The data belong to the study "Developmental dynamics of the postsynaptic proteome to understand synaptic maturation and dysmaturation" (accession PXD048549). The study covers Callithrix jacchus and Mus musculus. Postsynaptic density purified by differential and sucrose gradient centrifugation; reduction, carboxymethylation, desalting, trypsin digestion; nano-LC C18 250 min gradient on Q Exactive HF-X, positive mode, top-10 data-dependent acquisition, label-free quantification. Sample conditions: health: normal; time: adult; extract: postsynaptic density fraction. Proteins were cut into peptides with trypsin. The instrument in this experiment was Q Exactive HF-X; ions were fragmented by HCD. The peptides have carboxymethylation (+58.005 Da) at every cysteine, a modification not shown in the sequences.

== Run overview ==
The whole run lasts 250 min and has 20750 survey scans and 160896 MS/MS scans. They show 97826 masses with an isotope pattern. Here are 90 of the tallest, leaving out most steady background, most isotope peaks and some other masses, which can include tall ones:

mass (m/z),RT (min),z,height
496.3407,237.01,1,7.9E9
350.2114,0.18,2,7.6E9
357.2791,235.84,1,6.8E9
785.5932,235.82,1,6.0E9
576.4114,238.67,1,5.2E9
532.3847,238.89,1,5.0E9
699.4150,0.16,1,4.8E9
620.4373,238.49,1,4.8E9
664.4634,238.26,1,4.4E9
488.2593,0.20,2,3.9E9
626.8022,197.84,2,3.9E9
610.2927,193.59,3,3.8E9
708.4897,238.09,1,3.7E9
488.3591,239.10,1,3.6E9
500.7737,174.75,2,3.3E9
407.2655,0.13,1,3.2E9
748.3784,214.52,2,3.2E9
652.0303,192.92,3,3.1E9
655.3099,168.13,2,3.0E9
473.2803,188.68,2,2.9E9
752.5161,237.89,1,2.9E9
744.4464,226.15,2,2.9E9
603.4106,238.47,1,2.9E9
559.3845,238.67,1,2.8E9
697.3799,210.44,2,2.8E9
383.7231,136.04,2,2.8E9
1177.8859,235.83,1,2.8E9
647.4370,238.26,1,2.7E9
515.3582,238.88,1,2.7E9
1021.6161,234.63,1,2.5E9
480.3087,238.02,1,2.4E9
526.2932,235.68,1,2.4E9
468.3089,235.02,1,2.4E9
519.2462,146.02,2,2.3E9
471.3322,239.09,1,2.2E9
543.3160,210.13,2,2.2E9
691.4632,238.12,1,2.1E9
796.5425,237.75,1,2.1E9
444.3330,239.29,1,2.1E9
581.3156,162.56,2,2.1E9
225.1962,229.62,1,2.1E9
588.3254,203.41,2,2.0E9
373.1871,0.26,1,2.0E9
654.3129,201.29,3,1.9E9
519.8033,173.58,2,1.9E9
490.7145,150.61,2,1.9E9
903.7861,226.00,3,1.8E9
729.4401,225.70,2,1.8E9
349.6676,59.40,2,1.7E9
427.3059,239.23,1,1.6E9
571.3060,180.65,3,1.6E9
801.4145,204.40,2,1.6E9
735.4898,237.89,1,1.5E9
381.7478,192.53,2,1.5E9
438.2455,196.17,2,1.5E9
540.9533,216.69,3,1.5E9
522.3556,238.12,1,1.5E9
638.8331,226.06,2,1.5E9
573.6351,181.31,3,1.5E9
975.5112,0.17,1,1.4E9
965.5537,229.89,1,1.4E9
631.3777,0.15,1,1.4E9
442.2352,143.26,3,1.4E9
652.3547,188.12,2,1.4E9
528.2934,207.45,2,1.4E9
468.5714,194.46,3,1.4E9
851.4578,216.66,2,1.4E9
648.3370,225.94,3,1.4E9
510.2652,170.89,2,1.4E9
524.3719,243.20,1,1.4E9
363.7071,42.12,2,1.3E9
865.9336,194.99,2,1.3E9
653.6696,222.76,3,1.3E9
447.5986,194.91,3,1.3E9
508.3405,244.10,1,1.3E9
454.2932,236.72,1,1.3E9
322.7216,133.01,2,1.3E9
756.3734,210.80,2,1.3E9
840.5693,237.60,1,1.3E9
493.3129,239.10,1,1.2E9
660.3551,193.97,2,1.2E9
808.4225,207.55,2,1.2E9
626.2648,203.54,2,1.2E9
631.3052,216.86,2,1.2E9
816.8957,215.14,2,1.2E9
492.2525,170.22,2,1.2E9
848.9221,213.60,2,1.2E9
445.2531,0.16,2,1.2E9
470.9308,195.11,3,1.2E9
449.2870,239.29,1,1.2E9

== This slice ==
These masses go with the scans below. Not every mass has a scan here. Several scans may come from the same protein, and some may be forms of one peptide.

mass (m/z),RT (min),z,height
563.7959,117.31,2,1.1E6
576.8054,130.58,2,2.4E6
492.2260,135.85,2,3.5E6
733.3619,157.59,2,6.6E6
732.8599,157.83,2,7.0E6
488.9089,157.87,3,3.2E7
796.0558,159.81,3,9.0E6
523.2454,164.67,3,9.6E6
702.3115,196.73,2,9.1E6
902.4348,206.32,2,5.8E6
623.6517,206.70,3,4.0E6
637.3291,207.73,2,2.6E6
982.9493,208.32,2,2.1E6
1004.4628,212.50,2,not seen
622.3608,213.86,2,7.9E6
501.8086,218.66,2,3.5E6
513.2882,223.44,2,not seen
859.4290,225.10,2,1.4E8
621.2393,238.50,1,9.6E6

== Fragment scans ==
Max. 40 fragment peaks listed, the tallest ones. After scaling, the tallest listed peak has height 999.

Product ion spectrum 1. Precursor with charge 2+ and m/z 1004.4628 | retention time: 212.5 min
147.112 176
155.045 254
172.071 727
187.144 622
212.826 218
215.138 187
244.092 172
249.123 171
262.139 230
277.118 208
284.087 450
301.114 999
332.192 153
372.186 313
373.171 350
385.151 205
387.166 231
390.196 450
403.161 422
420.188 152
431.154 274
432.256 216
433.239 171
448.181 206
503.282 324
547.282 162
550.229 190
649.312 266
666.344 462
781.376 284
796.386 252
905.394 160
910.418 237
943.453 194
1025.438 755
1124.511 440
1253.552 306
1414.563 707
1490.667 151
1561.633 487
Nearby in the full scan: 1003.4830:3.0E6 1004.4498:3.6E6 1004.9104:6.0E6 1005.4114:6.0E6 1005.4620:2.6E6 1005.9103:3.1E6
Fragment matches:
* 432.256 = y4
* 547.282 = y5
* 905.394 = y8
* 1490.667 = y13
* 277.118 = b2
* 387.166 = b3-H2O
* 249.123 = a2
Possible peptides:
* EFQLDLDEIENDN(+0.98)GTVR, 70%
* other, 30%
Protein: Cytoskeleton-associated protein 5 (CKAP5, U3FU80), if the peptide is right

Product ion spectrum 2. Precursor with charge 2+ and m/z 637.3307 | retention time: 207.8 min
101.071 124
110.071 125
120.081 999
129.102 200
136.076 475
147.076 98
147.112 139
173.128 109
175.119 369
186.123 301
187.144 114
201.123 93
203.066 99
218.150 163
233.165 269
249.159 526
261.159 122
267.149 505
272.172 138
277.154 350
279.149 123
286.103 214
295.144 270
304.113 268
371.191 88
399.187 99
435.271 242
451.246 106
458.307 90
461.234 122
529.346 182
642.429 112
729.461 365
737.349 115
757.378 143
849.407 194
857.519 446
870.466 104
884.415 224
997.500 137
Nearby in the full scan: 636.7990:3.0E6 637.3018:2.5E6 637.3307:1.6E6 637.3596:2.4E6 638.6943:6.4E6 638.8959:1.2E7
Fragment matches:
* 147.112 = y1
* 218.150 = y2
* 737.349 = y7
* 997.500 = y9
* 277.154 = b2
* 884.415 = b7
* 129.102 = y1-H2O
* 201.123 = y2-NH3
* 249.159 = a2
* 120.081 = immonium F
* 136.076 = immonium Y
Possible peptides:
* LYIFDMTATAK, 99%
Protein: Small ribosomal subunit protein mS31 (MRPS31, F7DHT5)

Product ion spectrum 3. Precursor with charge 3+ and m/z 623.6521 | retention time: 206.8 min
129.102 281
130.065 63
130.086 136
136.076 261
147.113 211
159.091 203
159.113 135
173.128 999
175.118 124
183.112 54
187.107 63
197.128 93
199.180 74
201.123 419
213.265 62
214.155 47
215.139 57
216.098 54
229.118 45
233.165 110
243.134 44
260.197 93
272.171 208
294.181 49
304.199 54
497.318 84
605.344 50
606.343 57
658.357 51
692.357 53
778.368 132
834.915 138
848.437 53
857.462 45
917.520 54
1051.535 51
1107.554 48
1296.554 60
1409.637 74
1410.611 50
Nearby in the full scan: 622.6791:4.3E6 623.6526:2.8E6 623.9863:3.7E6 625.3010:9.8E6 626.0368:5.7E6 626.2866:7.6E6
Fragment matches:
* 147.113 = y1
* 260.197 = y2
* 1107.554 = y9
* 778.368 = y13++
* 834.915 = y14++
* 201.123 = b2
* 129.102 = y1-H2O
* 130.086 = y1-NH3
* 183.112 = b2-H2O
* 173.128 = a2
* 136.076 = immonium Y
Possible peptides:
* TVIGDYLGERDEFNIK, 90%
Protein: Cytohesin 3 (CYTH3, A0A5F4WC66)

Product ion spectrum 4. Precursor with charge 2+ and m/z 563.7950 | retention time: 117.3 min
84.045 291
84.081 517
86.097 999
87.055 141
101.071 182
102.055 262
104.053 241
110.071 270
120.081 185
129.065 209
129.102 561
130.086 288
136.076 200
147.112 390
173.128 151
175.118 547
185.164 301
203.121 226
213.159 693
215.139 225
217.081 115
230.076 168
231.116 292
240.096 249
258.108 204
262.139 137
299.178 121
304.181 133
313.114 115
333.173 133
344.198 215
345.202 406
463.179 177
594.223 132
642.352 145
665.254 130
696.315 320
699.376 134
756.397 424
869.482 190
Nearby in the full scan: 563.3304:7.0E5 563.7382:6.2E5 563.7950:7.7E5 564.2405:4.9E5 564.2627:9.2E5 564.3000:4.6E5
Fragment matches:
* 175.118 = y1
* 642.352 = y5
* 699.376 = y6
* 756.397 = y7
* 869.482 = y8
* 258.108 = b2
* 240.096 = b2-H2O
* 102.055 = a1
* 84.045 = immonium E-H2O
* 86.097 = immonium L/I
* 101.071 = immonium Q
Possible peptides:
* EQLGGPELQR, 99%
Protein: Peptide deformylase (PDF, U3EZZ0)

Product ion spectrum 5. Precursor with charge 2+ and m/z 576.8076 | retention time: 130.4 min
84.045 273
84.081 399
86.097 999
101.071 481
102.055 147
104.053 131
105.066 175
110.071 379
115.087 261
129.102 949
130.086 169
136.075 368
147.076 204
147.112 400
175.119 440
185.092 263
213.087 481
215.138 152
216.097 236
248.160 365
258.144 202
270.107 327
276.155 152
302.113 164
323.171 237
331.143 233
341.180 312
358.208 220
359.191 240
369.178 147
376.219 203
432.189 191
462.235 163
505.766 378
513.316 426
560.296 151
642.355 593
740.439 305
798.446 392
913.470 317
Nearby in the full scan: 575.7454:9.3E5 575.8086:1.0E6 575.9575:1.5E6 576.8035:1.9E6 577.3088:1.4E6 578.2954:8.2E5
Fragment matches:
* 175.119 = y1
* 513.316 = y5
* 642.355 = y6
* 798.446 = y8
* 913.470 = y9
* 505.766 = y10++
* 115.087 = a2
* 270.107 = internal-PDG
* 369.178 = internal-PDGV
* 84.045 = immonium E-H2O
* 86.097 = immonium L/I
* 102.055 = immonium E
Possible peptides:
* AAPDGVEGPALR, 90%
Protein: Peptide deformylase (PDF, U3EZZ0)

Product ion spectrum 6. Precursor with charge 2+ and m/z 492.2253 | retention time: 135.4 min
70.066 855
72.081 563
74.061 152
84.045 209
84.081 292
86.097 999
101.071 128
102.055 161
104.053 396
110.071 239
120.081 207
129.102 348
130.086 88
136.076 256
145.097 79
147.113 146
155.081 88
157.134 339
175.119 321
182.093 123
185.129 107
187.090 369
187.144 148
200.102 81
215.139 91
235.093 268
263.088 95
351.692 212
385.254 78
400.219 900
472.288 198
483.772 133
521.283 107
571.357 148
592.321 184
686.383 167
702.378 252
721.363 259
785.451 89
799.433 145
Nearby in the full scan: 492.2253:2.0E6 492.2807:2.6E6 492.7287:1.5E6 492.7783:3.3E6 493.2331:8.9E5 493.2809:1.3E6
Fragment matches:
* 175.119 = y1
* 521.283 = y4
* 592.321 = y5
* 721.363 = y6
* 263.088 = b2
* 235.093 = a2
* 84.045 = immonium E-H2O
* 101.071 = immonium Q
* 102.055 = immonium E
* 104.053 = immonium M
* 120.081 = immonium F
Possible peptides:
* MMEAFAQR, 99%
Protein: a variant or close relative of Cytohesin 3 (CYTH3, A0A5F4WC66)

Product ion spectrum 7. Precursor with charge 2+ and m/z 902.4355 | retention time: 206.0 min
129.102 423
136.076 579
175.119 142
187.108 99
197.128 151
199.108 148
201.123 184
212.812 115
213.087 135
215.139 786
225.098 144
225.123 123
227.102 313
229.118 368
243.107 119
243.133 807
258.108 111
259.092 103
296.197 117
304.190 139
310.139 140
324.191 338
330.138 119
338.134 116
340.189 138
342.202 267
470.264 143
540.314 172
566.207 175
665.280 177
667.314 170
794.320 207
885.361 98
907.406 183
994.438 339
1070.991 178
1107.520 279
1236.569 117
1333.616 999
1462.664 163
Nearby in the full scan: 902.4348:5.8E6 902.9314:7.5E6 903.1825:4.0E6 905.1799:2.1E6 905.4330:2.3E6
Fragment matches:
* 566.207 = y4
* 665.280 = y5
* 794.320 = y6
* 907.406 = y7
* 994.438 = y8
* 1107.520 = y9
* 1236.569 = y10
* 1333.616 = y11
* 667.314 = y11++
* 1462.664 = y12
* 243.133 = b2
* 342.202 = b3
* 129.102 = y1-H2O
* 225.123 = b2-H2O
* 324.191 = b3-H2O
* 215.139 = a2
* 199.108 = internal-EP-CO
* 201.123 = internal-LS
* 227.102 = internal-EP
* 229.118 = internal-VE
* 259.092 = internal-EE
* 340.189 = internal-PEL
Possible peptides:
* EIVEPELSIEVCEEK, 99%
Protein: Cytoskeleton-associated protein 5 (CKAP5, U3FU80)

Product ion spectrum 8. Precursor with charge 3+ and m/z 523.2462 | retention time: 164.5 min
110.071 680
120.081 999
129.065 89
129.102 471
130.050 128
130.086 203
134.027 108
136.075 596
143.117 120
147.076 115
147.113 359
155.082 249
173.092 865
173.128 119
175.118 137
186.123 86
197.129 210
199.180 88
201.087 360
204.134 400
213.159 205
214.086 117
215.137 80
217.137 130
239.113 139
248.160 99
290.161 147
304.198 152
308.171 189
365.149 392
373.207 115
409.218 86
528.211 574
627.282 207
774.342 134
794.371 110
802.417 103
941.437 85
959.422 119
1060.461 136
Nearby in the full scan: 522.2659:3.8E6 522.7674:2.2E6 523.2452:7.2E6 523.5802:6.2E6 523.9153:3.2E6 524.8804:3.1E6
Fragment matches:
* 147.113 = y1
* 204.134 = y2
* 365.149 = y3
* 528.211 = y4
* 627.282 = y5
* 774.342 = y6
* 959.422 = y8
* 1060.461 = y9
* 201.087 = b2
* 794.371 = b8
* 941.437 = b9
* 129.102 = y1-H2O
* 130.086 = y1-NH3
* 186.123 = y2-H2O
* 173.092 = a2
* 239.113 = internal-HT
* 308.171 = internal-GIH
* 409.218 = internal-GIHT
* 110.071 = immonium H
* 120.081 = immonium F
* 136.075 = immonium Y
Possible peptides:
* AEGIHTGQFVYCGK, 99%
Protein: Large ribosomal subunit protein uL2 (Rpl8, P62918, Mus musculus)

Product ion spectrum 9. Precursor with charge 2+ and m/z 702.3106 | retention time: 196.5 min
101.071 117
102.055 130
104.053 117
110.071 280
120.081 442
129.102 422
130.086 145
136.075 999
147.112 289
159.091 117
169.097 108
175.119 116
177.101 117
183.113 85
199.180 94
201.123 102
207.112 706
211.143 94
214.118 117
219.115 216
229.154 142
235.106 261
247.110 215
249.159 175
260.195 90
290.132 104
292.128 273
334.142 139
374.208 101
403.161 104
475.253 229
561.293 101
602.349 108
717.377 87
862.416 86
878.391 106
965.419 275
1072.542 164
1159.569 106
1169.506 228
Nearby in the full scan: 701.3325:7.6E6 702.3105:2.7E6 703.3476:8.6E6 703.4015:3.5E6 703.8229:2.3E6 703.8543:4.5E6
Fragment matches:
* 147.112 = y1
* 260.195 = y2
* 602.349 = y6
* 717.377 = y7
* 878.391 = y8
* 965.419 = y9
* 1169.506 = y11
* 235.106 = b2
* 292.128 = b3
* 129.102 = y1-H2O
* 130.086 = y1-NH3
* 207.112 = a2
* 102.055 = immonium E
* 120.081 = immonium F
* 136.075 = immonium Y
Possible peptides:
* AYGFSCDGEGVLK, 99%
Protein: Protein C10 (Grcc10, O35127, Mus musculus)

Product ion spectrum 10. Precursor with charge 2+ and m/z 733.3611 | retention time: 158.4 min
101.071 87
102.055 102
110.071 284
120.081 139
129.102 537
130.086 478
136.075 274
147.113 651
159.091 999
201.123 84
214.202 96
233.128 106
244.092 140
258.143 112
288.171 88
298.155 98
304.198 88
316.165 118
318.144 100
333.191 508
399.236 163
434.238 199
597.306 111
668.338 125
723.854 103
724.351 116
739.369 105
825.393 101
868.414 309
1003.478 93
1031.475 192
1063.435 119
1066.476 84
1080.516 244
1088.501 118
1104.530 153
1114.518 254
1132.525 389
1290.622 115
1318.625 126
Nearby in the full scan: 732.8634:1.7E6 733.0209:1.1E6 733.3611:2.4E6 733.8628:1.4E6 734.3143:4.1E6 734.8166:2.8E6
Fragment matches:
* 147.113 = y1
* 333.191 = y2
* 434.238 = y3
* 597.306 = y4
* 1066.476 = y8
* 668.338 = y10++
* 399.236 = b3
* 739.369 = b6
* 868.414 = b7
* 1031.475 = b8
* 1132.525 = b9
* 129.102 = y1-H2O
* 130.086 = y1-NH3
* 316.165 = y2-NH3
* 1114.518 = b9-H2O
* 102.055 = a1
* 1003.478 = a8
* 1104.530 = a9
* 723.854 = precursor-H2O++
* 724.351 = precursor-NH3++
* 244.092 = internal-NE
* 136.075 = immonium Y
* 159.091 = immonium W
Possible peptides:
* ELRPNEEYTWK with an M+1 precursor, 99%
Protein: NADH dehydrogenase [ubiquinone] 1 beta subcomplex subunit 1 (NDUFB1, F6SKH1)

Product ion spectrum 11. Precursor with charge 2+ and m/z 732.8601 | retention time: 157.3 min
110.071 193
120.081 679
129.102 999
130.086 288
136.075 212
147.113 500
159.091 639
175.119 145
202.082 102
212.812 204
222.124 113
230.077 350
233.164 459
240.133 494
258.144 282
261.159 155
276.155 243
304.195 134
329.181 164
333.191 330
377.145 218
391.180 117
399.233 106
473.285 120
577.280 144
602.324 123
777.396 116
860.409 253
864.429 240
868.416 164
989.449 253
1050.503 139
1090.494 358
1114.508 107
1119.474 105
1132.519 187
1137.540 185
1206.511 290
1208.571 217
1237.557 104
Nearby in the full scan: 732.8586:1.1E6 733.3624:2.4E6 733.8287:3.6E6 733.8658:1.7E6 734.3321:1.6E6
Fragment matches:
* 147.113 = y1
* 333.191 = y2
* 399.233 = b3
* 868.416 = b7
* 1132.519 = b9
* 129.102 = y1-H2O
* 130.086 = y1-NH3
* 1114.508 = b9-H2O
* 136.075 = immonium Y
* 159.091 = immonium W
Possible peptides:
* ELRPNEEYTWK, 90%
Protein: NADH dehydrogenase [ubiquinone] 1 beta subcomplex subunit 1 (NDUFB1, F6SKH1)
Probable second peptide in the scan: NDFTEEEEAQVR [z=2] - y1 175.119, b2 230.077, b3 377.145, y5 602.324, y7 860.409, y8 989.449, y9 1090.494, y10 1237.557

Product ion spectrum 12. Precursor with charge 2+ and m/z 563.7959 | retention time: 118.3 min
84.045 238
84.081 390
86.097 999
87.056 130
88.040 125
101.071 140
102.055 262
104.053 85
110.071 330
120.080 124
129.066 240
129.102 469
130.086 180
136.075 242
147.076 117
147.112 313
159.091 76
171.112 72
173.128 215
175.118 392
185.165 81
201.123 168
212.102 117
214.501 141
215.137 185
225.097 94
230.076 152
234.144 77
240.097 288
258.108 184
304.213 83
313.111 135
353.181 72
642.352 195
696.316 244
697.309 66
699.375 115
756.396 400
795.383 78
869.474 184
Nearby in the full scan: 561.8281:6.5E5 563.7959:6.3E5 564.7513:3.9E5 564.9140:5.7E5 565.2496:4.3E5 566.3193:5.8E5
The same precursor as scan 4. Recurring here: scan 4's b2, y1, y5, y6, y7 and y8.
Fragment matches:
* 175.118 = y1
* 642.352 = y5
* 699.375 = y6
* 756.396 = y7
* 869.474 = y8
* 258.108 = b2
* 240.097 = b2-H2O
* 353.181 = b3-H2O
* 102.055 = a1
* 212.102 = internal-GGP
* 84.045 = immonium E-H2O
* 86.097 = immonium L/I
* 101.071 = immonium Q
Possible peptides:
* EQLGGPELQR, 99%
Protein: Peptide deformylase (PDF, U3EZZ0)

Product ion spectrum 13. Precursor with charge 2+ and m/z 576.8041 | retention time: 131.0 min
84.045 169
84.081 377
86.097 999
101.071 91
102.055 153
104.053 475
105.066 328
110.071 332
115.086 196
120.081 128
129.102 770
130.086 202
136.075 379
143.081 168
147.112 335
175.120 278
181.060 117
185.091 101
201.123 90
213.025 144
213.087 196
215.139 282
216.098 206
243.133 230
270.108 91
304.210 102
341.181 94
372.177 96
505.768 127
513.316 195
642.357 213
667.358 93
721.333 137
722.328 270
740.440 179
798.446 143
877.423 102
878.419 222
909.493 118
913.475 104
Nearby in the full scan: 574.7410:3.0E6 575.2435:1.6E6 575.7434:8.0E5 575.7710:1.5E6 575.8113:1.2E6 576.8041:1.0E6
The same precursor as scan 5. Shared peaks include that scan's y1, y5, y6, y8, y9 and y10++.
Fragment matches:
* 175.120 = y1
* 513.316 = y5
* 642.357 = y6
* 798.446 = y8
* 913.475 = y9
* 505.768 = y10++
* 143.081 = b2
* 115.086 = a2
* 270.108 = internal-PDG
* 84.045 = immonium E-H2O
* 86.097 = immonium L/I
* 102.055 = immonium E
Possible peptides:
* AAPDGVEGPALR, 99%
Protein: Peptide deformylase (PDF, U3EZZ0)

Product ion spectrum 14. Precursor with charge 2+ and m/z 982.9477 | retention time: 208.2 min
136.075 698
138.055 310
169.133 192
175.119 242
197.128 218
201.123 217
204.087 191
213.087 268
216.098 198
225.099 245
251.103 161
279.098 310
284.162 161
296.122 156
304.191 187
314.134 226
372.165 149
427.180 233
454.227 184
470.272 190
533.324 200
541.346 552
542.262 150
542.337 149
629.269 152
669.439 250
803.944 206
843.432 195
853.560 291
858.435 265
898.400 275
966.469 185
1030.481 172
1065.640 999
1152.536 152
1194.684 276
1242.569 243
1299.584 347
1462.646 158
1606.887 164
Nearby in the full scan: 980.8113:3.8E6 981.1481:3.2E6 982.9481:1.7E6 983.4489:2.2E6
Fragment matches:
* 454.227 = y4
* 858.435 = y8
* 136.075 = immonium Y
Possible peptides:
* APTFSYGPDGNGFSLGYSK, 60%
* other, 40%
Protein: Palmitoyltransferase (ZDHHC20, F7I8C0), if the peptide is right

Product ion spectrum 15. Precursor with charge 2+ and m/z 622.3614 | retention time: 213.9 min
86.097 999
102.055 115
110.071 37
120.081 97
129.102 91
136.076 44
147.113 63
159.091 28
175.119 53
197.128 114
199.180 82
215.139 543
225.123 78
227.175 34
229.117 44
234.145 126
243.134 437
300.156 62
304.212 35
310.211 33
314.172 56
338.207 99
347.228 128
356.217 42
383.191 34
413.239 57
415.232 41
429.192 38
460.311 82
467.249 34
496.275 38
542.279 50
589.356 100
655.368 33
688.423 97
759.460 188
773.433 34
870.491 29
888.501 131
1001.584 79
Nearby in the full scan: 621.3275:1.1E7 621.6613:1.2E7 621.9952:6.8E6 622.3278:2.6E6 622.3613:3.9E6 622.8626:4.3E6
Fragment matches:
* 147.113 = y1
* 234.145 = y2
* 347.228 = y3
* 460.311 = y4
* 589.356 = y5
* 688.423 = y6
* 759.460 = y7
* 888.501 = y8
* 1001.584 = y9
* 243.134 = b2
* 356.217 = b3
* 655.368 = b6
* 129.102 = y1-H2O
* 870.491 = y8-H2O
* 225.123 = b2-H2O
* 338.207 = b3-H2O
* 467.249 = b4-H2O
* 102.055 = a1
* 215.139 = a2
* 199.180 = internal-LL-CO
* 227.175 = internal-LL
* 229.117 = internal-VE
* 300.156 = internal-EAV
* 314.172 = internal-LEA
* 413.239 = internal-LEAV
* 86.097 = immonium L/I
Possible peptides:
* ELLEAVEILSK, 99%
Protein: Cytoskeleton-associated protein 5 (CKAP5, U3FU80)

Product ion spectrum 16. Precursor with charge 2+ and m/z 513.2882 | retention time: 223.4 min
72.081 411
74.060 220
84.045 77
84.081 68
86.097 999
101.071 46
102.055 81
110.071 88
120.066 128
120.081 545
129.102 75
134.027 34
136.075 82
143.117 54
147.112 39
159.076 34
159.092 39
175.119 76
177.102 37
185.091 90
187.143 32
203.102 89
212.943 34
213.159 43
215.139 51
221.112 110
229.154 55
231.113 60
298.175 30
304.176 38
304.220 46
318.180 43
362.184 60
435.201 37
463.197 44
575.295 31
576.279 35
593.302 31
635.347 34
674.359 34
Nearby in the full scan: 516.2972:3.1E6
Fragment matches:
* 120.066 = y1
* 221.112 = y2
* 593.302 = b5
* 102.055 = y1-H2O
* 203.102 = y2-H2O
* 463.197 = b4-NH3
* 575.295 = b5-H2O
* 576.279 = b5-NH3
* 674.359 = b6-H2O
* 101.071 = a1
* 187.143 = internal-LT-CO
* 213.159 = internal-IV
* 215.139 = internal-LT
* 318.180 = internal-GFI
* 72.081 = immonium V
* 74.060 = immonium T
* 84.045 = immonium Q-NH3
* 86.097 = immonium L/I
* 120.081 = immonium F
Possible peptides:
* QFGFIVLTT, 55%
* other, 45%
Protein: Small ribosomal subunit protein uS8 (Rps15a, P62245, Mus musculus), if the peptide is right

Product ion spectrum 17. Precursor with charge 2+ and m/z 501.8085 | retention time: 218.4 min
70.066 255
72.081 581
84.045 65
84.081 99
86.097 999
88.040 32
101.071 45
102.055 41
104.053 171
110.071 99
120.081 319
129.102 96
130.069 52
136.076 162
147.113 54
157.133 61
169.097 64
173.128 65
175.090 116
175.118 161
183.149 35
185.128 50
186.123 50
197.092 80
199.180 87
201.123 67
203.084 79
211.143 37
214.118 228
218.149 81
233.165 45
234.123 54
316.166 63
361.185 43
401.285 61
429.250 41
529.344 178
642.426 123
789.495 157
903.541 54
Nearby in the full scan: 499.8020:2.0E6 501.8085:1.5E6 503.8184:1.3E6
Fragment matches:
* 175.118 = y1
* 401.285 = y3
* 529.344 = y4
* 642.426 = y5
* 789.495 = y6
* 903.541 = y7
* 214.118 = b2
* 361.185 = b3
* 197.092 = b2-NH3
* 186.123 = a2
* 72.081 = immonium V
* 84.045 = immonium Q-NH3
* 86.097 = immonium L/I
* 101.071 = immonium Q
* 120.081 = immonium F
Possible peptides:
* VNFLQLLR, 99%
Protein: NADH dehydrogenase [ubiquinone] 1 beta subcomplex subunit 1 (NDUFB1, F6SKH1)

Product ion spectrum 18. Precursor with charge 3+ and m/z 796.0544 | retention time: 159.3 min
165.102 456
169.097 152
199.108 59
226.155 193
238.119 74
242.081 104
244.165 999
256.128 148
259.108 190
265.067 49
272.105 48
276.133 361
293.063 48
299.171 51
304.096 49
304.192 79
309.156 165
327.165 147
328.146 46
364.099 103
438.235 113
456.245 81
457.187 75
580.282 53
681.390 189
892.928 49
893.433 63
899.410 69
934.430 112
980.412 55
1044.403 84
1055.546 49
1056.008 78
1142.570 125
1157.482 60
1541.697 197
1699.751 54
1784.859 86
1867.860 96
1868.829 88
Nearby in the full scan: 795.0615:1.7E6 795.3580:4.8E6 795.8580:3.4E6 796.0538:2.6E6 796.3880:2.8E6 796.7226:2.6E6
Fragment matches:
* 244.165 = y2
* 456.245 = y4
* 681.390 = y6
* 1055.546 = y10
* 1142.570 = y11
* 1784.859 = y17
* 892.928 = y17++
* 1056.008 = y21++
* 276.133 = b2
* 226.155 = y2-H2O
* 438.235 = y4-H2O
* 259.108 = b2-NH3
* 169.097 = internal-PA
* 199.108 = internal-PT
* 238.119 = internal-PAS-H2O
* 256.128 = internal-PAS
* 327.165 = internal-PASA
* 893.433 = y17++ isotope
Possible peptides:
* FQPASAPTEESVSSSAEPKPDPK, 90%
Protein: Cytoskeleton-associated protein 5 (CKAP5, U3FU80)

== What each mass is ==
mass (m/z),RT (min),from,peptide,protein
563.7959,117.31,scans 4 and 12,EQLGGPELQR,PDF
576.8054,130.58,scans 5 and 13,AAPDGVEGPALR,PDF
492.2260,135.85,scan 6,MMEAFAQR,a variant or close relative of CYTH3
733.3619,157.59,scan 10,ELRPNEEYTWK with an M+1 precursor,NDUFB1
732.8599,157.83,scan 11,ELRPNEEYTWK,NDUFB1
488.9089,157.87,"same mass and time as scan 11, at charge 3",ELRPNEEYTWK,NDUFB1
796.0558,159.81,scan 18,FQPASAPTEESVSSSAEPKPDPK,CKAP5
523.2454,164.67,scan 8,AEGIHTGQFVYCGK,Rpl8
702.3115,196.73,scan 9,AYGFSCDGEGVLK,Grcc10
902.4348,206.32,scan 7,EIVEPELSIEVCEEK,CKAP5
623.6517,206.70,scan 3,TVIGDYLGERDEFNIK,CYTH3
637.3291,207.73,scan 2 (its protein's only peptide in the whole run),LYIFDMTATAK,MRPS31 (rests on one peptide)
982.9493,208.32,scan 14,APTFSYGPDGNGFSLGYSK (uncertain),"ZDHHC20, if the peptide is right"
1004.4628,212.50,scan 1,EFQLDLDEIENDN(+0.98)GTVR (uncertain),"CKAP5, if the peptide is right"
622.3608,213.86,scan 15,ELLEAVEILSK,CKAP5
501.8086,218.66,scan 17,VNFLQLLR,NDUFB1
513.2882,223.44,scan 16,QFGFIVLTT (uncertain),"Rps15a, if the peptide is right"
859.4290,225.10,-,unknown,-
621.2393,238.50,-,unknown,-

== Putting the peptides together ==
- Scans 3 and 6: 2 peptides of Cytohesin 3 (CYTH3, A0A5F4WC66) or of its close relatives.
- Scans 4, 5, 12 and 13: 2 peptides of Peptide deformylase (PDF, U3EZZ0). These scans cover residues 34-45 and 85-94 of its 243 residues.
- Scans 7, 15 and 18: 3 peptides of Cytoskeleton-associated protein 5 (CKAP5, U3FU80). These scans cover residues 268-278, 580-594 and 1102-1124 of its 2039 residues. Scan 1 may belong here too.
- Scans 10, 11 and 17: 2 peptides of NADH dehydrogenase [ubiquinone] 1 beta subcomplex subunit 1 (NDUFB1, F6SKH1). These scans cover residues 2-9 and 48-58 of its 58 residues.